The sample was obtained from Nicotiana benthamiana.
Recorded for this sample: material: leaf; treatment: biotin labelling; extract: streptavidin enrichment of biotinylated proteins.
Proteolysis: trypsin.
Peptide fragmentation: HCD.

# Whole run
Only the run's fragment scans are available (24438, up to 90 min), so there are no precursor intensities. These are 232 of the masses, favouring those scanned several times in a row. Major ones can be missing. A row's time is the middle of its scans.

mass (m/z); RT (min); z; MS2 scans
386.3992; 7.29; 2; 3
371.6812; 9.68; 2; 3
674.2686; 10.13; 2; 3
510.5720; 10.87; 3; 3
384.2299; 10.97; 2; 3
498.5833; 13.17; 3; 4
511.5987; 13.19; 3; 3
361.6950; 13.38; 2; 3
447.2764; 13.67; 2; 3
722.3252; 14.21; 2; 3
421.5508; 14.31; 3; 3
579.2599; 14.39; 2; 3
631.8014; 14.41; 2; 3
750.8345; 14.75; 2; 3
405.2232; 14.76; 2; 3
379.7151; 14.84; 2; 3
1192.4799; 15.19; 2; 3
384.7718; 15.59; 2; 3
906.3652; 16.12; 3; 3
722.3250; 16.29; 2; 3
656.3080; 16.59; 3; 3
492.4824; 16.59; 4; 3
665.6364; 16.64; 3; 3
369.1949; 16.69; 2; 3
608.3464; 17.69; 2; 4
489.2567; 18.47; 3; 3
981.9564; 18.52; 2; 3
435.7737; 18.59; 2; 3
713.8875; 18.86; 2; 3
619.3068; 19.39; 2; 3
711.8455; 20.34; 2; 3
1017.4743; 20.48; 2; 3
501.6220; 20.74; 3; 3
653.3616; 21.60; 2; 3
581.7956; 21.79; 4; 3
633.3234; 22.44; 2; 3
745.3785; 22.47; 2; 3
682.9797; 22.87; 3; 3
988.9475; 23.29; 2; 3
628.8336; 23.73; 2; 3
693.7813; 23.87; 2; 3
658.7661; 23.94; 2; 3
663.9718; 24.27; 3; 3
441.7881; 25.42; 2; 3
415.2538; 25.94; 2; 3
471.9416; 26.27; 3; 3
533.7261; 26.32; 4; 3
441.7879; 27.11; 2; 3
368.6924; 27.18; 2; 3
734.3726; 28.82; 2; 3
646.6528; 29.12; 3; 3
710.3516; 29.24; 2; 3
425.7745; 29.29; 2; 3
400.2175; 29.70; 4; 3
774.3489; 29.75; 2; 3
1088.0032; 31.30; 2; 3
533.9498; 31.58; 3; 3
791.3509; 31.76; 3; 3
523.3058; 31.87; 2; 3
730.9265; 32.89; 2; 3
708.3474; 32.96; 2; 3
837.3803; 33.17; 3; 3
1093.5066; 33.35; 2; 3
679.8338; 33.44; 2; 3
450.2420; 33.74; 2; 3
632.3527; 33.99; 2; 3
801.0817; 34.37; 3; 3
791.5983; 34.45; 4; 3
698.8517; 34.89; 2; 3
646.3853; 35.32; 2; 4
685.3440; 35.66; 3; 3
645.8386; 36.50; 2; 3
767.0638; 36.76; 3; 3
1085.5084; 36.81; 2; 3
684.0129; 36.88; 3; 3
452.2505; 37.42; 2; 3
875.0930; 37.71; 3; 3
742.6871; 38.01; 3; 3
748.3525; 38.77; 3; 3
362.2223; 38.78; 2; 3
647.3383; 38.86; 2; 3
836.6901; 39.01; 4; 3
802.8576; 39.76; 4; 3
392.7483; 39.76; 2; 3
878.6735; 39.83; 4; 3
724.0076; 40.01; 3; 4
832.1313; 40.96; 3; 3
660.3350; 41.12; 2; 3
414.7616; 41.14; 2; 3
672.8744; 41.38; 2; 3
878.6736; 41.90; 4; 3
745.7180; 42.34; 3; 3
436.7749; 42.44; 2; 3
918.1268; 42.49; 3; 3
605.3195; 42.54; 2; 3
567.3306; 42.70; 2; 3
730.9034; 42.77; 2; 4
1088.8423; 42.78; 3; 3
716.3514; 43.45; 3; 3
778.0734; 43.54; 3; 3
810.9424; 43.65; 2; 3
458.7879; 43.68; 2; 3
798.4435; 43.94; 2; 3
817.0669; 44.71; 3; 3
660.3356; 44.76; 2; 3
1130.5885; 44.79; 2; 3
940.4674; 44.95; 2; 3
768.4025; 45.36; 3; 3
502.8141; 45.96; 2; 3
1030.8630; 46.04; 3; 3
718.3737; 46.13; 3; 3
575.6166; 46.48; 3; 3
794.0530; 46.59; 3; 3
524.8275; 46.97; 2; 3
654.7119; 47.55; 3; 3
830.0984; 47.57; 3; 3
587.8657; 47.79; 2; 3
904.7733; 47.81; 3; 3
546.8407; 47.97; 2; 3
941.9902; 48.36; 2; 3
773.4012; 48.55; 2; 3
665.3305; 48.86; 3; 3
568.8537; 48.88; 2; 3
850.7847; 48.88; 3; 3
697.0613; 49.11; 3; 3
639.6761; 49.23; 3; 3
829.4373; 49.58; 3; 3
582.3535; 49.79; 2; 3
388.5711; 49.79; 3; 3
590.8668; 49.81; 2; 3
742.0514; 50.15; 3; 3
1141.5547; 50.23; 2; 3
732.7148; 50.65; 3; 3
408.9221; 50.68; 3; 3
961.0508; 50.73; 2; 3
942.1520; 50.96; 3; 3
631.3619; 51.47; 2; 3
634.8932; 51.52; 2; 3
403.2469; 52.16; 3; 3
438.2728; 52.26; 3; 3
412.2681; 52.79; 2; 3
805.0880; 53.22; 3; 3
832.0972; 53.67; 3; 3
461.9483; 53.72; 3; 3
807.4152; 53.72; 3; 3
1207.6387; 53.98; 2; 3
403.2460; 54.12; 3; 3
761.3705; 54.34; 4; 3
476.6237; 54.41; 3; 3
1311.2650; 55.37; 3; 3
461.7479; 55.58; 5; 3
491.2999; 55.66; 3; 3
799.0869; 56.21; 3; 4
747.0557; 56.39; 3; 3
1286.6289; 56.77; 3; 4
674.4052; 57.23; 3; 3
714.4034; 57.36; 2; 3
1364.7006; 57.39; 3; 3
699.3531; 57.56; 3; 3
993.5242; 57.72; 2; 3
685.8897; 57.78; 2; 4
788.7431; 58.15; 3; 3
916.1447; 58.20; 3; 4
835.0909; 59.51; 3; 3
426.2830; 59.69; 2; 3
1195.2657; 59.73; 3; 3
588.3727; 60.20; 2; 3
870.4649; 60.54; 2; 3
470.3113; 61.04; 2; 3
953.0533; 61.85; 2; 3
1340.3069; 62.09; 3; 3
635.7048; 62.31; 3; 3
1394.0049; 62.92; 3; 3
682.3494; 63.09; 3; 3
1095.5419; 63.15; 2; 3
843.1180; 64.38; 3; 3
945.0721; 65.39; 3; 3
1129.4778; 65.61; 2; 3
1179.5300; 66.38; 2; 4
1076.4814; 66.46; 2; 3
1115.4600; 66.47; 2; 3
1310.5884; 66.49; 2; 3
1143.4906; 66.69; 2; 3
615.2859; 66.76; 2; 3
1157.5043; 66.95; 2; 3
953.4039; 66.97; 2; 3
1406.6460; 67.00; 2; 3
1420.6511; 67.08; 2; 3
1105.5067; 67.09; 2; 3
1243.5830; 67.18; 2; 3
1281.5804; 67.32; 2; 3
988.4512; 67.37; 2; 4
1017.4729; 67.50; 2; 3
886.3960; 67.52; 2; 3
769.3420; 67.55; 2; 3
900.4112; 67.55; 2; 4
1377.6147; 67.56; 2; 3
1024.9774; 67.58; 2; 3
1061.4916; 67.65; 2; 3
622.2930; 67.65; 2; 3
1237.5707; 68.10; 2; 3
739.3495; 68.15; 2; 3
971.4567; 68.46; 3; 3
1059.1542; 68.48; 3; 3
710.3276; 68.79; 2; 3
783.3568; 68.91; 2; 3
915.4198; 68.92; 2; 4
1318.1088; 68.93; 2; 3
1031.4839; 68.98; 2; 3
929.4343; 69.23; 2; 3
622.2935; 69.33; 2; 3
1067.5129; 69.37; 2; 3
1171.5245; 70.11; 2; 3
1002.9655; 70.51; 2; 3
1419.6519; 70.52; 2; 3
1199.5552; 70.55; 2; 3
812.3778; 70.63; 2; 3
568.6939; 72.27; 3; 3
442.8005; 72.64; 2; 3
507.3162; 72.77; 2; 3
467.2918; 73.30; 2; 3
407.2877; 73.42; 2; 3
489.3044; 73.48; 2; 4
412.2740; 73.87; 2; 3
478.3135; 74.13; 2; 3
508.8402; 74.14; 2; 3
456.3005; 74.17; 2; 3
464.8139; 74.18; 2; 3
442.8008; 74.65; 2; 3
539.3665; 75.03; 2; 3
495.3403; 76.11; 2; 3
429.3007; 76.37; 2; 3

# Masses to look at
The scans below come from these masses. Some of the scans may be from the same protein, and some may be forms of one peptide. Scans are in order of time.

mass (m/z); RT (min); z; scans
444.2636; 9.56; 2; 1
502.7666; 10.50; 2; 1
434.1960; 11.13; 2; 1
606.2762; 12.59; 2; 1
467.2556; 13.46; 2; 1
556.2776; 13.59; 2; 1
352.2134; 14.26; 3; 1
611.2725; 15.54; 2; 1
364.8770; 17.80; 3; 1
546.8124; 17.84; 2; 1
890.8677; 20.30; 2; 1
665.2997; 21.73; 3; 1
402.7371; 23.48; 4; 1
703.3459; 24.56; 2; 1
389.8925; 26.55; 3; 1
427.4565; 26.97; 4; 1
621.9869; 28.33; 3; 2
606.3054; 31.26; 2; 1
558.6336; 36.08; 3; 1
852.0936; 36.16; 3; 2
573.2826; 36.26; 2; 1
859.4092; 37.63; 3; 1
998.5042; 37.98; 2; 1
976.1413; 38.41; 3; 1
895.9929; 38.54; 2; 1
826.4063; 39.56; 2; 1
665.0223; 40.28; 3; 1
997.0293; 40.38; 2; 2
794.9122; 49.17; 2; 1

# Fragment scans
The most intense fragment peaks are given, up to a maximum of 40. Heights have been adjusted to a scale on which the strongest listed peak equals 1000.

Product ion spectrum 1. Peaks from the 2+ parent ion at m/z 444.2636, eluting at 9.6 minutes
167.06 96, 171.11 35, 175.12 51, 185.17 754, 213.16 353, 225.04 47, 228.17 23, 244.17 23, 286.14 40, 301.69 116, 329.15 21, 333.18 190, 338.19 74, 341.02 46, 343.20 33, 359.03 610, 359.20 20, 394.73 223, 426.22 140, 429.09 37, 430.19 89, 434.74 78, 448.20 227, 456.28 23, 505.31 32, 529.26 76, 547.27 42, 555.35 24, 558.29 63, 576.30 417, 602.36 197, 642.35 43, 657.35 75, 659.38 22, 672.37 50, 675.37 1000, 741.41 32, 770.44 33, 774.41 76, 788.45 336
Hits:
* VLVKDGEK, very high
Fragment annotation: y3 = 333.18 | y4 = 448.20 | y5 = 576.30 | y6 = 675.37 | y6++ = 338.19 | y7 = 788.45 | y7++ = 394.73 | b2 = 213.16 | b5 = 555.35 | b7 = 741.41 | y4-H2O = 430.19 | y5-H2O = 558.29 | y6-H2O = 657.35 | y7-H2O = 770.44 | a2 = 185.17 | int VK = 228.17 | int VKD = 343.20 | int LVKD = 456.28
Looks chimeric with: LGDPTTKR, 2+, precursor 444.25. Ions: b2 = 171.11 | y1 = 175.12 | b3 = 286.14 | y4 = 505.31 | y5 = 602.36 | y7 = 774.41

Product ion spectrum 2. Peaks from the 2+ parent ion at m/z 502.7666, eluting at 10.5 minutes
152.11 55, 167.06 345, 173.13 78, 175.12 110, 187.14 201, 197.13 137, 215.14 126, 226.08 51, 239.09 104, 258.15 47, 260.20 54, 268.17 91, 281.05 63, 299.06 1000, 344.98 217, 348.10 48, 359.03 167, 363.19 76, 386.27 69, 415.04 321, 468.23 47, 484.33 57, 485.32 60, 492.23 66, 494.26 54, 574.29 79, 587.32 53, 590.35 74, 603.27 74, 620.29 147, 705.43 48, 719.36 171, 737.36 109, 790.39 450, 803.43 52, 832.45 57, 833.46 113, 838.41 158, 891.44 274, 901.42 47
Hits:
* LTAVQESEK, very high
Fragment annotation: y3 = 363.19 | y4 = 492.23 | y5 = 620.29 | y6 = 719.36 | y7 = 790.39 | y8 = 891.44 | b2 = 215.14 | y2-H2O = 258.15 | y5-NH3 = 603.27 | b2-H2O = 197.13 | b3-H2O = 268.17 | a2 = 187.14

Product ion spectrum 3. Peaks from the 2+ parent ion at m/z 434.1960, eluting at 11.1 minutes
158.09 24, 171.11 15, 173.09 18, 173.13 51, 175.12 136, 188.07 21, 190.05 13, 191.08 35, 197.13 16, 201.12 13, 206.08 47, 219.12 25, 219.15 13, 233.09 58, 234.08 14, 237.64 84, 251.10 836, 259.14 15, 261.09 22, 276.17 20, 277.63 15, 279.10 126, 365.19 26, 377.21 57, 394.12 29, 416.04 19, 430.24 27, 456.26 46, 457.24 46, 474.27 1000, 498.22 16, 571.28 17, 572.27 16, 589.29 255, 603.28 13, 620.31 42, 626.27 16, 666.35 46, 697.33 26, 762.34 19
Hits:
* DYDPTTR, very high
Fragment annotation: y1 = 175.12 | y2 = 276.17 | y3 = 377.21 | y4 = 474.27 | y4++ = 237.64 | y5 = 589.29 | b2 = 279.10 | b3 = 394.12 | y1-NH3 = 158.09 | y2-NH3 = 259.14 | y4-H2O = 456.26 | y4-NH3 = 457.24 | y5-H2O = 571.28 | y5-NH3 = 572.27 | b2-H2O = 261.09 | a2 = 251.10

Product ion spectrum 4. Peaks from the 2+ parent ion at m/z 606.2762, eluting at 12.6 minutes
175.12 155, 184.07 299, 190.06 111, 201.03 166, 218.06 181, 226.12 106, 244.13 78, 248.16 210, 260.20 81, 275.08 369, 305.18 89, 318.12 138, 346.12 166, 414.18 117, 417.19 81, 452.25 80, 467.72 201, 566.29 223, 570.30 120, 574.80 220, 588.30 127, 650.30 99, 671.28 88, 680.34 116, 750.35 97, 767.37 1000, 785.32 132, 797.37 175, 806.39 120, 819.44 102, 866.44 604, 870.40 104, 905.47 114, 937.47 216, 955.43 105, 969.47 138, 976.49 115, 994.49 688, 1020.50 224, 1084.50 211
Hits:
* GC[Carbamidomethyl]GAVSNGGFGTK, very high
Fragment annotation: y2 = 248.16 | y3 = 305.18 | y4 = 452.25 | y6 = 566.29 | y7 = 680.34 | y8 = 767.37 | y9 = 866.44 | y10 = 937.47 | y11 = 994.49 | b2 = 218.06 | b3 = 275.08 | b4 = 346.12 | y11-H2O = 976.49 | a2 = 190.06 | a4 = 318.12
Looks chimeric with: KDVDNAYM[Oxidation]IK, 2+, precursor 606.80. Ions: b2 = 244.13 | y2 = 260.20 | y4 = 570.30 | y7 = 870.40 | y8 = 969.47 | y9 = 1084.50

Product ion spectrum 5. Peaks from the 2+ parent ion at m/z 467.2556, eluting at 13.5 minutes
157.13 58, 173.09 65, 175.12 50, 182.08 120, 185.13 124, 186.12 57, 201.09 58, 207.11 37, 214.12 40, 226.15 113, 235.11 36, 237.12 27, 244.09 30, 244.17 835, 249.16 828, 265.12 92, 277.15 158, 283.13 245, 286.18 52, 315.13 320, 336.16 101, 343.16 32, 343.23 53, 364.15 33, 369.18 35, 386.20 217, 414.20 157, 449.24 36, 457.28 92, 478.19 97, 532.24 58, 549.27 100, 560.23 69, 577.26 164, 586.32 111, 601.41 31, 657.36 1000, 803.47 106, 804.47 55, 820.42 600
Hits:
* IYAENVPK, very high
Fragment annotation: y2 = 244.17 | y3 = 343.23 | y4 = 457.28 | y5 = 586.32 | y6 = 657.36 | y7 = 820.42 | b2 = 277.15 | y2-H2O = 226.15 | a2 = 249.16 | int AE-CO = 173.09 | int NV-CO = 186.12 | int AE = 201.09 | int YA-CO = 207.11 | int NV = 214.12 | int YA = 235.11 | int EN = 244.09 | int AEN = 315.13 | int ENV = 343.16 | int YAE = 364.15 | int AENV = 414.20 | int YAEN = 478.19

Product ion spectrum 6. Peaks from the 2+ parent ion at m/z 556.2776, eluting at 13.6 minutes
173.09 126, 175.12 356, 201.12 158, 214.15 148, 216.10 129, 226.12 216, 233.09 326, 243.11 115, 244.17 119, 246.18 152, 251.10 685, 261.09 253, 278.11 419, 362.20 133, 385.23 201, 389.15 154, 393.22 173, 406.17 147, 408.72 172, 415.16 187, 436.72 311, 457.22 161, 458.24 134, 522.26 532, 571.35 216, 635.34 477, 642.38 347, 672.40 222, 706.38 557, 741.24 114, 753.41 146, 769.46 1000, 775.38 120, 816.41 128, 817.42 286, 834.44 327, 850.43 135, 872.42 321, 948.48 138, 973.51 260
Hits:
* YNQAIEM[Oxidation]VK, very high
Fragment annotation: y2 = 246.18 | y3 = 393.22 | y4 = 522.26 | y5 = 635.34 | y6 = 706.38 | y7 = 834.44 | y8 = 948.48 | b2 = 278.11 | b3 = 406.17 | y5-CH4SO = 571.35 | y6-CH4SO = 642.38 | y7-H2O = 816.41 | y7-NH3 = 817.42 | y7-H2O++ = 408.72 | b2-NH3 = 261.09 | b3-NH3 = 389.15

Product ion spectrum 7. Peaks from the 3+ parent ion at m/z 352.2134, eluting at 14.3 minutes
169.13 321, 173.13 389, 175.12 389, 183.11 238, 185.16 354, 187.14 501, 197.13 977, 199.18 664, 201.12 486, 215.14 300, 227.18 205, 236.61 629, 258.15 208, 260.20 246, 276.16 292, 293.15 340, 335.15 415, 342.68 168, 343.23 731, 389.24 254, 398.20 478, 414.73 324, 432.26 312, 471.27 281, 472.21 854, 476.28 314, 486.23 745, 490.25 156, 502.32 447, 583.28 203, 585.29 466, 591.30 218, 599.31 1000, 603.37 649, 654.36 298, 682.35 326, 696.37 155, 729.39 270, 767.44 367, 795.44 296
Hits:
* ILVDRDPVK, very high
Fragment annotation: y3 = 343.23 | y6 = 729.39 | y7++ = 414.73 | y8++ = 471.27 | b2 = 227.18 | a2 = 199.18

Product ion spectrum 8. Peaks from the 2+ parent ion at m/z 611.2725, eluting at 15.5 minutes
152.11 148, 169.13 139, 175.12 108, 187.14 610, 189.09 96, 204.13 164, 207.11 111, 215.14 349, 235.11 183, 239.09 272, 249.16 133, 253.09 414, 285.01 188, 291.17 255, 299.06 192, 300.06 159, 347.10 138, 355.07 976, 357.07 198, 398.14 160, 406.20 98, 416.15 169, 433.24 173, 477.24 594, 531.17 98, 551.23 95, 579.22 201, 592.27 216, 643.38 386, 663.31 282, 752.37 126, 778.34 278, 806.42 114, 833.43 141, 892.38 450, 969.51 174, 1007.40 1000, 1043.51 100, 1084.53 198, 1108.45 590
Hits:
* LTDNDADWGSK, very high
Fragment annotation: y3 = 291.17 | y4 = 477.24 | y5 = 592.27 | y6 = 663.31 | y7 = 778.34 | y8 = 892.38 | y9 = 1007.40 | y10 = 1108.45 | b2 = 215.14 | a2 = 187.14

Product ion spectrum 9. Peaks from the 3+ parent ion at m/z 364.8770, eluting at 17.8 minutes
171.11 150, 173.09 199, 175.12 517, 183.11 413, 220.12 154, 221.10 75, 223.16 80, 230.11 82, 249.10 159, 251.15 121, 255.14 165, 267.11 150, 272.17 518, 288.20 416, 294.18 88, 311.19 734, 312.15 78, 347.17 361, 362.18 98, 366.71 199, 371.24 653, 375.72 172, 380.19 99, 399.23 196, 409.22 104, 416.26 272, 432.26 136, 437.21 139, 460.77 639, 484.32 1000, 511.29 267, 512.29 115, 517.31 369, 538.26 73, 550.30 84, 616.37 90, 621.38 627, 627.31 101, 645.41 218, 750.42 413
Hits:
* ATGLEHIVPR, very high
Fragment annotation: y1 = 175.12 | y2 = 272.17 | y3 = 371.24 | y4 = 484.32 | y5 = 621.38 | y5++ = 311.19 | y6 = 750.42 | y6++ = 375.72 | y7++ = 432.26 | y8++ = 460.77 | y9++ = 511.29 | b2 = 173.09 | b3 = 230.11 | y2-NH3 = 255.14 | y6-H2O++ = 366.71 | int GL = 171.11 | int HI-CO = 223.16 | int EH-H2O = 249.10 | int HI = 251.15 | int EH = 267.11 | int LEH-H2O = 362.18 | int LEH = 380.19 | int GLEH = 437.21

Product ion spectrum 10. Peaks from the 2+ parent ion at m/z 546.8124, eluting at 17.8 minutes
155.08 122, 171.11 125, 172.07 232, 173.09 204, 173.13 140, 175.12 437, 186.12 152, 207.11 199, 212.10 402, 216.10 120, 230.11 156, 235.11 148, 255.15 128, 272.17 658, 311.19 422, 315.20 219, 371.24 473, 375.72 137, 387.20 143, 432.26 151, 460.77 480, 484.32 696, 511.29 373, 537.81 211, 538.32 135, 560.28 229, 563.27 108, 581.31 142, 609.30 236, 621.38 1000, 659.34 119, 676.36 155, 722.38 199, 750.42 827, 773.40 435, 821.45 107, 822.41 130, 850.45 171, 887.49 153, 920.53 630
The same neutral mass as scan 9, at another charge and at about the same time. Shared peaks include scan 9's y4, y5, y5++, y6, y6++, y7++, y8++ and y9++.
Hits:
* ATGLEHIVPR, very high
Fragment annotation: y1 = 175.12 | y2 = 272.17 | y3 = 371.24 | y4 = 484.32 | y5 = 621.38 | y5++ = 311.19 | y6 = 750.42 | y6++ = 375.72 | y7++ = 432.26 | y8 = 920.53 | y8++ = 460.77 | y9++ = 511.29 | b2 = 173.09 | b3 = 230.11 | b6 = 609.30 | b7 = 722.38 | b8 = 821.45 | y2-NH3 = 255.15 | b2-H2O = 155.08 | b3-H2O = 212.10 | a6 = 581.31 | precursor-H2O++ = 537.81 | int GL = 171.11

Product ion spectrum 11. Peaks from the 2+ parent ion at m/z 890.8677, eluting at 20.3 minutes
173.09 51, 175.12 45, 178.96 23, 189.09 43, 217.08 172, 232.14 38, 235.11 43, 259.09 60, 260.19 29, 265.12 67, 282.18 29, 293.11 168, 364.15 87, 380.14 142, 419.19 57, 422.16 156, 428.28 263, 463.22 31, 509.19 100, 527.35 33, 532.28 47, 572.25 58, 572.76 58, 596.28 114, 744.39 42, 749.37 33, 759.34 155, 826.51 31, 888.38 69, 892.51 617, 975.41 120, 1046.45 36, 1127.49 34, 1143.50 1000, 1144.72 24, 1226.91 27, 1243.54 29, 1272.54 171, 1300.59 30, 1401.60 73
Hits:
* SEYEEPASEYGSGYGR, very high
Fragment annotation: y1 = 175.12 | y2 = 232.14 | y6 = 596.28 | y7 = 759.34 | y8 = 888.38 | y9 = 975.41 | y10 = 1046.45 | y11 = 1143.50 | y11++ = 572.25 | y12 = 1272.54 | y13 = 1401.60 | b2 = 217.08 | b3 = 380.14 | b4 = 509.19 | a2 = 189.09 | int EE = 259.09 | int EY-CO = 265.12 | int EY = 293.11 | int EYE = 422.16 | y11++ iso1 = 572.76

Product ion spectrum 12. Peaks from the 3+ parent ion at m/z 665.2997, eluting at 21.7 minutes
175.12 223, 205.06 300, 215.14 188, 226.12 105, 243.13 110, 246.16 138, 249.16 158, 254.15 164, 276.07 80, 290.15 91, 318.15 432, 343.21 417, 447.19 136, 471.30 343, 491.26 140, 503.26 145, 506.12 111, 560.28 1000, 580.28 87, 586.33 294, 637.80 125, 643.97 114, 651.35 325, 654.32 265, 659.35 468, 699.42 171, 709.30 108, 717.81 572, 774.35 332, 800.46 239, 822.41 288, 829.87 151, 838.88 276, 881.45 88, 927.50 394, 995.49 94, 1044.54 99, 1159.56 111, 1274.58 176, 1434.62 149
Hits:
* M[Oxidation]GLEIC[Carbamidomethyl]DDDETIDKPAR, very high
Fragment annotation: y1 = 175.12 | y2 = 246.16 | y3 = 343.21 | y4 = 471.30 | y5 = 586.33 | y6 = 699.42 | y7 = 800.46 | y9 = 1044.54 | y10 = 1159.56 | y10++ = 580.28 | y11 = 1274.58 | y11++ = 637.80 | y12 = 1434.62 | y12++ = 717.81 | y13++ = 774.35 | y14++ = 838.88 | b2 = 205.06 | b3 = 318.15 | b4 = 447.19 | b5 = 560.28 | y12-NH3++ = 709.30 | y14-H2O++ = 829.87 | b3-CH4SO = 254.15 | a3 = 290.15 | precursor-CH4SO+++ = 643.97 | int TI = 215.14 | int LE = 243.13 | int C[Carbamidomethyl]D = 276.07 | int C[Carbamidomethyl]DDD = 506.12

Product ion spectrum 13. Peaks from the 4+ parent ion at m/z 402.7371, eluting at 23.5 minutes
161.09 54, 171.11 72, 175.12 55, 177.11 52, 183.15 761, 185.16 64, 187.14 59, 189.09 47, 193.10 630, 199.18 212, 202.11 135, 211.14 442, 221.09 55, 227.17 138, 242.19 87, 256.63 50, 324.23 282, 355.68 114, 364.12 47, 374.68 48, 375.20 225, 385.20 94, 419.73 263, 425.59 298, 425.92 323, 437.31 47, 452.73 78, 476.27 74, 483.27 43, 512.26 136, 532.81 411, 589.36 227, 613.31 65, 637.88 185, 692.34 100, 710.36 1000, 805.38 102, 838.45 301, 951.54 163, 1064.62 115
Hits:
* IGYPILIKPTHGGGGK, very high
Fragment annotation: y5 = 375.20 | y6 = 512.26 | y6++ = 256.63 | y7 = 613.31 | y8 = 710.36 | y8++ = 355.68 | y9 = 838.45 | y9++ = 419.73 | y10 = 951.54 | y10++ = 476.27 | y11 = 1064.62 | y11++ = 532.81 | y12++ = 589.36 | y13++ = 637.88 | y13+++ = 425.59 | b2 = 171.11 | y8-H2O = 692.34 | int PI-CO = 183.15 | int GY-CO = 193.10 | int IL-CO = 199.18 | int PI = 211.14 | int GY = 221.09 | int IL = 227.17 | int IK = 242.19 | int PIL = 324.23 | int PILI = 437.31 | y13+++ iso1 = 425.92

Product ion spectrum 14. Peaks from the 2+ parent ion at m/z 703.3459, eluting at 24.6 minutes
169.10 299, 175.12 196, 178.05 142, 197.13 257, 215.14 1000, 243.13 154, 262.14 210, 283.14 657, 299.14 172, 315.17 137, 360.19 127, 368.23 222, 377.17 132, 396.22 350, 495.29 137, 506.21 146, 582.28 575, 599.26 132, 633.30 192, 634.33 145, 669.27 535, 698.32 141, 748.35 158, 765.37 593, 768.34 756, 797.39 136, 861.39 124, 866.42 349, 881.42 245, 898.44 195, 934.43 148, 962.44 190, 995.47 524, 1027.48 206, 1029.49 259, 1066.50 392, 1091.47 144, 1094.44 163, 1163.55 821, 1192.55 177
Hits:
* EIPANIVYEDDK, very high
Fragment annotation: y2 = 262.14 | y3 = 377.17 | y4 = 506.21 | y5 = 669.27 | y6 = 768.34 | y7 = 881.42 | y8 = 995.47 | y9 = 1066.50 | y10 = 1163.55 | y10++ = 582.28 | b2 = 243.13 | a2 = 215.14 | int PA = 169.10 | int PAN = 283.14 | int IPAN = 396.22 | int PANIV = 495.29
Looks chimeric with: LTYYTPEYQTK, 2+, precursor 703.85. Ions: y6 = 765.37 | y7 = 866.42 | y8 = 1029.49 | y9 = 1192.55

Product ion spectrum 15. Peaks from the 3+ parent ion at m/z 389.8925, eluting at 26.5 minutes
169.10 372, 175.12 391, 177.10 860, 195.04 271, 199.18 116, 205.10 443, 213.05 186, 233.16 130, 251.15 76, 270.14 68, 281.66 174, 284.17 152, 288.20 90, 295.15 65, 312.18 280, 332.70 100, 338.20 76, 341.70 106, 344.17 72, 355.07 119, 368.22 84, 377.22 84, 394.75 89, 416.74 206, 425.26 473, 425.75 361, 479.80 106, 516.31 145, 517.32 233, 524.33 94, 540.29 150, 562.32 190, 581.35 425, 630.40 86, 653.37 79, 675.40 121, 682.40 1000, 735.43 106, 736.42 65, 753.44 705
Hits:
* GFLPATGVLHR, very high
Fragment annotation: y1 = 175.12 | y2 = 312.18 | y3 = 425.26 | y4 = 524.33 | y5 = 581.35 | y6 = 682.40 | y6++ = 341.70 | y7 = 753.44 | y7++ = 377.22 | y8++ = 425.75 | y8+++ = 284.17 | b2 = 205.10 | y2-NH3 = 295.15 | y6-H2O++ = 332.70 | y7-H2O = 735.43 | y7-H2O++ = 368.22 | y8-H2O++ = 416.74 | a2 = 177.10 | int PA = 169.10 | int LH = 251.15 | int PAT = 270.14

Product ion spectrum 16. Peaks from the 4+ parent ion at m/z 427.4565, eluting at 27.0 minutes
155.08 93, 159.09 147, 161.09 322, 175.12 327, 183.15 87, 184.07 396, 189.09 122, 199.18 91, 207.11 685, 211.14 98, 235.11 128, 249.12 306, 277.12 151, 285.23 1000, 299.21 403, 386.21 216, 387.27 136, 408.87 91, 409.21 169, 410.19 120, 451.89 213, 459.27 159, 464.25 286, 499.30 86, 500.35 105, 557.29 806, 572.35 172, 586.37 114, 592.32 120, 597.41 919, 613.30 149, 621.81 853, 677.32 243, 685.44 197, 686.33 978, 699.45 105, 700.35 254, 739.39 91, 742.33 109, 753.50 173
Hits:
* TSFEEWARPGHFSR, very high
Fragment annotation: y1 = 175.12 | y3 = 409.21 | y6 = 700.35 | y8++ = 464.25 | y9++ = 557.29 | y10++ = 621.81 | y11++ = 686.33 | b2 = 189.09 | y10-NH3++ = 613.30 | y11-H2O++ = 677.32 | a2 = 161.09 | int PG = 155.08 | int SF-CO = 207.11 | int SF = 235.11 | int FE-CO = 249.12 | int FE = 277.12 | Imm-W = 159.09

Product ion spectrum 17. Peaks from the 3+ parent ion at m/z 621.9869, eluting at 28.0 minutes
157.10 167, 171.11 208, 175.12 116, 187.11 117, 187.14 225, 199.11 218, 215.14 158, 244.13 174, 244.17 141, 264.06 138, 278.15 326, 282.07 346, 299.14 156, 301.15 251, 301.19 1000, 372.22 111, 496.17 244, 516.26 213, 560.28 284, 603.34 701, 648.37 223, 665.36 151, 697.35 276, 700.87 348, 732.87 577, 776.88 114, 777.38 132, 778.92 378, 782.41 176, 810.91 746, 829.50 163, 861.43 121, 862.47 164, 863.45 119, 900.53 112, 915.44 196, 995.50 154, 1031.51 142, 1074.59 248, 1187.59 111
Hits:
* SGVGVASM[Oxidation]GVMRPELVMK, low
* SGVGVASMGVM[Oxidation]RPELVMK, very low
Fragment annotation under the best match: y2 = 278.15 | y12++ = 697.35 | y13++ = 732.87 | y14++ = 782.41 | y15++ = 810.91 | b3 = 244.13 | b4 = 301.15 | y13-CH4SO++ = 700.87 | y15-CH4SO++ = 778.92

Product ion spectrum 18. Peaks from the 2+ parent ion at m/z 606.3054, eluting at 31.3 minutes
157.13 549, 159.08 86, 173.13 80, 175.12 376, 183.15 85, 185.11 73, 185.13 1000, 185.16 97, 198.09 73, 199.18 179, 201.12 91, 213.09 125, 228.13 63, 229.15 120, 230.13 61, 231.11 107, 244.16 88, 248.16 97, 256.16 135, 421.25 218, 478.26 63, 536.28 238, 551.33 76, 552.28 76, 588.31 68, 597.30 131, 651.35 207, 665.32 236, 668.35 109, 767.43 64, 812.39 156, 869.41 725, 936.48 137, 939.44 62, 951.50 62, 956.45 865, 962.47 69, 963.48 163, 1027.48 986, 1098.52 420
Hits:
* LAASGFEDFVR, very high
Fragment annotation: y1 = 175.12 | y3 = 421.25 | y4 = 536.28 | y5 = 665.32 | y6 = 812.39 | y7 = 869.41 | y8 = 956.45 | y9 = 1027.48 | y10 = 1098.52 | b2 = 185.13 | b3 = 256.16 | a2 = 157.13 | precursor-H2O++ = 597.30 | int AS = 159.08

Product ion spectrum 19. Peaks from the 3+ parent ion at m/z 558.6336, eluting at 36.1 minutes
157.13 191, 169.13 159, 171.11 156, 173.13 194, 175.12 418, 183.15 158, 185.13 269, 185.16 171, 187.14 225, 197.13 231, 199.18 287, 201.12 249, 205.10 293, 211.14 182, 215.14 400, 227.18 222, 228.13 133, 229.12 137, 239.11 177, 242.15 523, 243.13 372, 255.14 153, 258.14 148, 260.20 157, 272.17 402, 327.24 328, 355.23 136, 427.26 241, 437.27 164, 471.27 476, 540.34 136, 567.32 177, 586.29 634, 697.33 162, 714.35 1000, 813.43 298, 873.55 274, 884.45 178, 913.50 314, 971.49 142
Hits:
* LELAIYSAVQDAQPR, very high
Fragment annotation: y1 = 175.12 | y2 = 272.17 | y4 = 471.27 | y5 = 586.29 | y6 = 714.35 | y7 = 813.43 | y8 = 884.45 | y9 = 971.49 | b2 = 243.13 | b4 = 427.26 | b5 = 540.34 | y2-NH3 = 255.14 | y6-NH3 = 697.33 | a2 = 215.14 | int LA-CO = 157.13 | int AV = 171.11 | int LA = 185.13 | int VQ = 228.13 | int SAV = 258.14

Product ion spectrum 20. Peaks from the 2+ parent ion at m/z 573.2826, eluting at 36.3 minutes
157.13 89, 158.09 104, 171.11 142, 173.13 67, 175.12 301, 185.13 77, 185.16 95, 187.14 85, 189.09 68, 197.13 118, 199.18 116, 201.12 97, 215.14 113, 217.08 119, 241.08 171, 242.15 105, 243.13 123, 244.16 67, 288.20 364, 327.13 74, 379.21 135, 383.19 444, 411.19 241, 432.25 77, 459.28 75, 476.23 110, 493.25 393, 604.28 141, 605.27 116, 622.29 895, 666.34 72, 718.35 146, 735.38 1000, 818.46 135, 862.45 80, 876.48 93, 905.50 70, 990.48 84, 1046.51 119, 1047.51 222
Hits:
* [Gln->pyro-Glu]-QEGLLENGFR, very high
Fragment annotation: y1 = 175.12 | y3 = 379.21 | y4 = 493.25 | y5 = 622.29 | y6 = 735.38 | b2 = 241.08 | b4 = 411.19 | y1-NH3 = 158.09 | y4-NH3 = 476.23 | y5-H2O = 604.28 | y5-NH3 = 605.27 | y6-NH3 = 718.35 | a4 = 383.19 | int GL = 171.11 | int LE-CO = 215.14 | int LE = 243.13

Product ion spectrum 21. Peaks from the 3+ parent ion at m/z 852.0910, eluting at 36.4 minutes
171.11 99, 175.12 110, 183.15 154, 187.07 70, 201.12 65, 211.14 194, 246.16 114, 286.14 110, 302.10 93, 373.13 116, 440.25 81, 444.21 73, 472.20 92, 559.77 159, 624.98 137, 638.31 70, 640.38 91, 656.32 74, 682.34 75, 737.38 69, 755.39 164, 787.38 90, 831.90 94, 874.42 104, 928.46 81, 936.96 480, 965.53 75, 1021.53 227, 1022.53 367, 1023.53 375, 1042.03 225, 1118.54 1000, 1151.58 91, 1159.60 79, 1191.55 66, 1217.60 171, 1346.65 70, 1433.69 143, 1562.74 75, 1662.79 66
Hits:
* VAN[Deamidated]GEPLPLTQSEVPFSGHAFEAR, very high
Fragment annotation: y1 = 175.12 | y2 = 246.16 | y7 = 787.38 | y8 = 874.42 | y10 = 1118.54 | y10++ = 559.77 | y11 = 1217.60 | y12 = 1346.65 | y13 = 1433.69 | y15 = 1662.79 | y15++ = 831.90 | y17++ = 936.96 | y19++ = 1042.03 | b2 = 171.11 | b3 = 286.14 | b5 = 472.20 | b7 = 682.34 | y17-NH3++ = 928.46 | a5 = 444.21 | int PL-CO = 183.15 | int AN[Deamidated] = 187.07 | int PL = 211.14 | int N[Deamidated]GE = 302.10 | int AN[Deamidated]GE = 373.13 | int PLTQ = 440.25 | int PLTQSE = 656.32

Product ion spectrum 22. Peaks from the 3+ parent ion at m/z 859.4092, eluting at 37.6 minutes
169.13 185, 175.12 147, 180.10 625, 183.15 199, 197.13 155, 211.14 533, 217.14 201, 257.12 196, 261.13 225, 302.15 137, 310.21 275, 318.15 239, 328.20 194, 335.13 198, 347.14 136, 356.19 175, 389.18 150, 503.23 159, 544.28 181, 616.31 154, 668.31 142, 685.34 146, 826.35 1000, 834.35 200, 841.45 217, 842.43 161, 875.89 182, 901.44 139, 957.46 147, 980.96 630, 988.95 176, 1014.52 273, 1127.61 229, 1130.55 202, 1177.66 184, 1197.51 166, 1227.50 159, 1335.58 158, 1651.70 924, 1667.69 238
Hits:
* IM[Oxidation]GAAGVPLVPGYHGDEQDIDFMK, high
Fragment annotation: y10 = 1197.51 | y14 = 1651.70 | y14++ = 826.35 | y15++ = 875.89 | y17++ = 980.96 | b2 = 261.13 | b3 = 318.15 | b4 = 389.18 | b7 = 616.31 | b2-CH4SO = 197.13 | int GAAG = 257.12 | int VPL = 310.21 | int M[Oxidation]GAA = 347.14

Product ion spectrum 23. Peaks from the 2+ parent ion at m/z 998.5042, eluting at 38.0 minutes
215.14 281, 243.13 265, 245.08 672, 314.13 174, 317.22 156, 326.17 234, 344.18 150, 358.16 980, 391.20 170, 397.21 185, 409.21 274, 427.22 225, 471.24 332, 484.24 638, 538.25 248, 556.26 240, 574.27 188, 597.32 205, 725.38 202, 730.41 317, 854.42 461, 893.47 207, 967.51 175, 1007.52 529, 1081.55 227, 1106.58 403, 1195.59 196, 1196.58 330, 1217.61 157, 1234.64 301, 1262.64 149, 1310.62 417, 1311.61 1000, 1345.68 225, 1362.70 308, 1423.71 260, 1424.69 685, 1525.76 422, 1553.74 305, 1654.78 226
Hits:
* DELLYQQVNYGNIEGIK, very high
Fragment annotation: y3 = 317.22 | y7 = 730.41 | y8 = 893.47 | y9 = 1007.52 | y10 = 1106.58 | y11 = 1234.64 | y12 = 1362.70 | y13 = 1525.76 | b2 = 245.08 | b3 = 358.16 | b4 = 471.24 | y11-NH3 = 1217.61 | y12-NH3 = 1345.68

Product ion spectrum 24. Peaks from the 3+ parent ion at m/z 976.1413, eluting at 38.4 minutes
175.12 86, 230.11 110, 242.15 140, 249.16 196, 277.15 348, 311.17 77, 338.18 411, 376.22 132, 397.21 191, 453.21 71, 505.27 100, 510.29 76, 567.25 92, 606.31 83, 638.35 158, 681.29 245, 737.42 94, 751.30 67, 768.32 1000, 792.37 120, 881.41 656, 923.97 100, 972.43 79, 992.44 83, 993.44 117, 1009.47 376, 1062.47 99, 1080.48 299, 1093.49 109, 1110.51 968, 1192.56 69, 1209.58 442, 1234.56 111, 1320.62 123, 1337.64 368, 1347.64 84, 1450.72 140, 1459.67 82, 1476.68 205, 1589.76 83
Hits:
* YLVETGESNSPGLEIQVTQLSNNDYR, very high
Fragment annotation: y1 = 175.12 | y2 = 338.18 | y3 = 453.21 | y4 = 567.25 | y5 = 681.29 | y6 = 768.32 | y7 = 881.41 | y8 = 1009.47 | y9 = 1110.51 | y10 = 1209.58 | y11 = 1337.64 | y12 = 1450.72 | y16++ = 923.97 | b2 = 277.15 | b3 = 376.22 | b4 = 505.27 | b5 = 606.31 | b7 = 792.37 | b9 = 993.44 | b10 = 1080.48 | b12 = 1234.56 | b13 = 1347.64 | b14 = 1476.68 | b15 = 1589.76 | y6-NH3 = 751.30 | y8-NH3 = 992.44 | y9-NH3 = 1093.49 | y10-NH3 = 1192.56 | y11-NH3 = 1320.62 | b10-H2O = 1062.47 | a2 = 249.16 | int TQ = 230.11 | int IQ = 242.15 | int PGLE = 397.21 | int PGLEI = 510.29 | int PGLEIQ = 638.35

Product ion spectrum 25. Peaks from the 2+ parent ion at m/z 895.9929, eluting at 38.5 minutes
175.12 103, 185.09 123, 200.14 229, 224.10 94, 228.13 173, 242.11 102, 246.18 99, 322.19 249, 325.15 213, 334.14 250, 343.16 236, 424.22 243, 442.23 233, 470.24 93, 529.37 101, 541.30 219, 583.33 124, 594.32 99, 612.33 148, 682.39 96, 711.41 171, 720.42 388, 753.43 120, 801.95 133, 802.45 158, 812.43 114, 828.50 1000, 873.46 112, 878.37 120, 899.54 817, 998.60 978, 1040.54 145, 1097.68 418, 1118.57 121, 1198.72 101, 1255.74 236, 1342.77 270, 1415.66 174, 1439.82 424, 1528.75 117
Hits:
* TSYPSGTVVAPMAGLLVK, very high
Fragment annotation: y2 = 246.18 | y5 = 529.37 | y8 = 828.50 | y9 = 899.54 | y10 = 998.60 | y11 = 1097.68 | y12 = 1198.72 | y13 = 1255.74 | y14 = 1342.77 | y15 = 1439.82 | y15++ = 720.42 | y16++ = 801.95 | y15-H2O++ = 711.41 | b3-H2O = 334.14 | int PS = 185.09 | int PSG-H2O = 224.10 | int PSG = 242.11 | int PSGT = 343.16 | int PSGTV = 442.23 | int PMAGL = 470.24 | int PSGTVV = 541.30 | int PMAGLL = 583.33 | y16++ iso1 = 802.45

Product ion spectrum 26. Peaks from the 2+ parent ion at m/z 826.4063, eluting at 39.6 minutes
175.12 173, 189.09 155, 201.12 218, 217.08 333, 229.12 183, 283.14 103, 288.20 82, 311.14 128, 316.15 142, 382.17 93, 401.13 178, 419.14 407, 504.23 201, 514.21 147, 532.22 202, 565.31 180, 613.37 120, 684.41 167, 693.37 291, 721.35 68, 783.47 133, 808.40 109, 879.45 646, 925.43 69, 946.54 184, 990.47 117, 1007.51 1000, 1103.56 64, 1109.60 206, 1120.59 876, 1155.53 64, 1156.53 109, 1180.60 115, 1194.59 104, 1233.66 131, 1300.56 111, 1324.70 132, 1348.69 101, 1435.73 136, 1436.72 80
Hits:
* SESDIIQWQNYIR, very high
Fragment annotation: y1 = 175.12 | y2 = 288.20 | y4 = 565.31 | y5 = 693.37 | y6 = 879.45 | y7 = 1007.51 | y8 = 1120.59 | y9 = 1233.66 | y10 = 1348.69 | y11 = 1435.73 | b2 = 217.08 | b4 = 419.14 | b5 = 532.22 | y7-NH3 = 990.47 | y8-NH3 = 1103.56 | b4-H2O = 401.13 | b5-H2O = 514.21 | a2 = 189.09 | a5 = 504.23 | int SDI = 316.15
Looks chimeric with: DIVGSAYYVAPEVLR, 2+, precursor 826.44. Ions: b2 = 229.12 | y6 = 684.41 | y7 = 783.47 | y8 = 946.54 | y9 = 1109.60 | y12 = 1324.70

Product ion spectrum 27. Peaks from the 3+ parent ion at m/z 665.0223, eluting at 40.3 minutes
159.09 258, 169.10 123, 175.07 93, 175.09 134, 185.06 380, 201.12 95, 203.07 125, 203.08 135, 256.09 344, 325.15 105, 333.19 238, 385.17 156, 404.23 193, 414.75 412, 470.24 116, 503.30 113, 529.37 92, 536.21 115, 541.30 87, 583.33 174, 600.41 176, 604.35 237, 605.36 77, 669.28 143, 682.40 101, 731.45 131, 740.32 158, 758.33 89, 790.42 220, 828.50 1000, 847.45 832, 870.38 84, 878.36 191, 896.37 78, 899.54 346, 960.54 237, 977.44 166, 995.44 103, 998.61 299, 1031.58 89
Relative to scan 25, the neutral mass is about 202.07 Da heavier. Shared peaks include scan 25's y5, y8, y9 and y10.
Hits:
* MATSYPSGTVVAPMAGLLVK, high
Fragment annotation: y5 = 529.37 | y6 = 600.41 | y7 = 731.45 | y8 = 828.50 | y8++ = 414.75 | y9 = 899.54 | y10 = 998.61 | b2 = 203.08 | b9 = 896.37 | b10 = 995.44 | b5-H2O = 536.21 | b9-H2O = 878.36 | b10-H2O = 977.44 | a2 = 175.09 | int AP = 169.10 | int TV = 201.12 | int PMAGL = 470.24 | int PSGTVV = 541.30 | int PMAGLL = 583.33

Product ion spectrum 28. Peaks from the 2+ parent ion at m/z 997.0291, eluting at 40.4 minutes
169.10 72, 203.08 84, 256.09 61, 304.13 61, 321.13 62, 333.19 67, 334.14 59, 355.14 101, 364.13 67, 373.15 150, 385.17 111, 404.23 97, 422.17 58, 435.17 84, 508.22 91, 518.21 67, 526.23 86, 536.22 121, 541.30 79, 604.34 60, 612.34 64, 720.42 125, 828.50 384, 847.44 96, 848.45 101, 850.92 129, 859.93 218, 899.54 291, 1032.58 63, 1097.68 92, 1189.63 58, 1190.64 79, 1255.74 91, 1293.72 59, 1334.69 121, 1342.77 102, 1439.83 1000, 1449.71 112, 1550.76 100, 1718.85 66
The same neutral mass as scan 27, in a different charge state and at about the same time. The peaks in common include scan 27's b2, y8 and y9.
Hits:
* MATSYPSGTVVAPMAGLLVK, high
Fragment annotation: y8 = 828.50 | y9 = 899.54 | y11 = 1097.68 | y13 = 1255.74 | y14 = 1342.77 | y15 = 1439.83 | y15++ = 720.42 | b2 = 203.08 | b3 = 304.13 | b4-H2O = 373.15 | b5-H2O = 536.22 | int AP = 169.10 | int PSGTVV = 541.30

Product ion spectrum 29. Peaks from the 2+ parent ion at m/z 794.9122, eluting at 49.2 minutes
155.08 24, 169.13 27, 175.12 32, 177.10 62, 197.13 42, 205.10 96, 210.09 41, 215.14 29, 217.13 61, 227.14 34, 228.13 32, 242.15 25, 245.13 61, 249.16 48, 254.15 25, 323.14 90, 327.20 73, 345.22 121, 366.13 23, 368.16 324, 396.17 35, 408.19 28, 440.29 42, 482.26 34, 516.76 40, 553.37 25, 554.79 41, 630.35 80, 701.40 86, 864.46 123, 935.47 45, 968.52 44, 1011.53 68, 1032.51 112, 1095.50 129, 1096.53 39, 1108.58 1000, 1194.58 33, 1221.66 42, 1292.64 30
Hits:
* GFYIPFYAGLDIGR, very high
Fragment annotation: y1 = 175.12 | y3 = 345.22 | y6 = 630.35 | y7 = 701.40 | y8 = 864.46 | y9 = 1011.53 | y10 = 1108.58 | y10++ = 554.79 | y11 = 1221.66 | b2 = 205.10 | b3 = 368.16 | a2 = 177.10 | int PF-CO = 217.13 | int AGL = 242.15 | int PF = 245.13 | int PFY = 408.19

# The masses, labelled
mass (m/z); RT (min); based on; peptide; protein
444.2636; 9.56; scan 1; VLVKDGEK; Methylcrotonoyl-CoA carboxylase subunit alpha, mitochondrial isoform X1 (A0A1S4ACE0)
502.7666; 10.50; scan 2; LTAVQESEK; E3 ubiquitin-protein ligase XBAT35 isoform X1 (A0A1U7VA49)
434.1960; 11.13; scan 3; DYDPTTR; psaA
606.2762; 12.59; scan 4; GC[Carbamidomethyl]GAVSNGGFGTK; Xyloglucan galactosyltransferase KATAMARI1 homolog (A0A1U7X133)
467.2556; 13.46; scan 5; IYAENVPK; Methylcrotonoyl-CoA carboxylase subunit alpha, mitochondrial isoform X1 (A0A1S4ACE0)
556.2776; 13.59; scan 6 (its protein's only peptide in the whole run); YNQAIEM[Oxidation]VK; Chaperone protein dnaJ 50 (A0A1U7YEY7) (rests on one peptide)
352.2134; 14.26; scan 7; ILVDRDPVK; psaA
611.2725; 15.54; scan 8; LTDNDADWGSK; Xyloglucan galactosyltransferase KATAMARI1 homolog (A0A1U7X133)
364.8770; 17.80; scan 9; ATGLEHIVPR; Xyloglucan galactosyltransferase KATAMARI1 homolog (A0A1U7X133)
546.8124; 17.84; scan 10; ATGLEHIVPR; Xyloglucan galactosyltransferase KATAMARI1 homolog (A0A1U7X133)
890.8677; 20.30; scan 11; SEYEEPASEYGSGYGR; Uncharacterized protein At5g39570 (A0A1S3Y9T1)
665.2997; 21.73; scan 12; M[Oxidation]GLEIC[Carbamidomethyl]DDDETIDKPAR; a variant or close relative of Methylcrotonoyl-CoA carboxylase subunit alpha, mitochondrial isoform X1 (A0A1S4ACE0)
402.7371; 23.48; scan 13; IGYPILIKPTHGGGGK; Methylcrotonoyl-CoA carboxylase subunit alpha, mitochondrial isoform X1 (A0A1S4ACE0)
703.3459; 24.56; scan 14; EIPANIVYEDDK; 14 kDa zinc-binding protein (A0A1U7WSS3)
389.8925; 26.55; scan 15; GFLPATGVLHR; Methylcrotonoyl-CoA carboxylase subunit alpha, mitochondrial isoform X1 (A0A1S4ACE0)
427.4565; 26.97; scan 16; TSFEEWARPGHFSR; psaA
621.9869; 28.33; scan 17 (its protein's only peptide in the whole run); SGVGVASM[Oxidation]GVMRPELVMK (site uncertain); V-type proton ATPase 16 kDa proteolipid subunit (Q40585) (rests on one peptide)
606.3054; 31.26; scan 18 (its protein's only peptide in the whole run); LAASGFEDFVR; TraB domain-containing protein (A0A1U7VPC8) (rests on one peptide)
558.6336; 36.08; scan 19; LELAIYSAVQDAQPR; E3 ubiquitin-protein ligase XBAT35 isoform X1 (A0A1U7VA49)
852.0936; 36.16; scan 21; VAN[Deamidated]GEPLPLTQSEVPFSGHAFEAR; Methylcrotonoyl-CoA carboxylase subunit alpha, mitochondrial isoform X1 (A0A1S4ACE0)
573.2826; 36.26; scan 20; [Gln->pyro-Glu]-QEGLLENGFR; 14 kDa zinc-binding protein (A0A1U7WSS3)
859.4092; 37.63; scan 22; IM[Oxidation]GAAGVPLVPGYHGDEQDIDFMK; Methylcrotonoyl-CoA carboxylase subunit alpha, mitochondrial isoform X1 (A0A1S4ACE0)
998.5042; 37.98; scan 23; DELLYQQVNYGNIEGIK; E3 ubiquitin-protein ligase XBAT35 isoform X1 (A0A1U7VA49)
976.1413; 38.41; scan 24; YLVETGESNSPGLEIQVTQLSNNDYR; a variant or close relative of Methylcrotonoyl-CoA carboxylase subunit alpha, mitochondrial isoform X1 (A0A1S4ACE0)
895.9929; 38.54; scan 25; TSYPSGTVVAPMAGLLVK; Methylcrotonoyl-CoA carboxylase subunit alpha, mitochondrial isoform X1 (A0A1S4ACE0)
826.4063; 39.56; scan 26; SESDIIQWQNYIR; a variant or close relative of Xyloglucan galactosyltransferase KATAMARI1 homolog (A0A1U7X133)
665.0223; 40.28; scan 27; MATSYPSGTVVAPMAGLLVK; Methylcrotonoyl-CoA carboxylase subunit alpha, mitochondrial isoform X1 (A0A1S4ACE0)
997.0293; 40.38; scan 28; MATSYPSGTVVAPMAGLLVK; Methylcrotonoyl-CoA carboxylase subunit alpha, mitochondrial isoform X1 (A0A1S4ACE0)
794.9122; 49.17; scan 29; GFYIPFYAGLDIGR; Xyloglucan galactosyltransferase KATAMARI1 homolog (A0A1U7X133)

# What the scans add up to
- Scans 1, 5, 12, 13, 15, 21, 22, 24, 25, 27 and 28: 10 peptides of Methylcrotonoyl-CoA carboxylase subunit alpha, mitochondrial isoform X1 (LOC107796067, A0A1S4ACE0, Nicotiana tabacum) or of its close relatives.
- Scans 2, 19 and 23: 3 peptides of E3 ubiquitin-protein ligase XBAT35 isoform X1 (LOC104216535, A0A1U7VA49, Nicotiana sylvestris). These scans cover residues 8-24, 178-192 and 252-260 of its 502 residues.
- Scans 3, 7 and 16: 3 peptides of Photosystem I P700 chlorophyll a apoprotein A1 (psaA, Q3C1H8, Nicotiana sylvestris). These scans cover residues 12-34 and 413-419 of its 750 residues.
- Scans 4, 8, 9, 10, 26 and 29: 5 peptides of Xyloglucan galactosyltransferase KATAMARI1 homolog (LOC104234059, A0A1U7X133, Nicotiana sylvestris) or of its close relatives.
- Scans 14 and 20: 2 peptides of 14 kDa zinc-binding protein (LOC104227225, A0A1U7WSS3, Nicotiana sylvestris). These scans cover residues 55-66 and 118-127 of its 158 residues.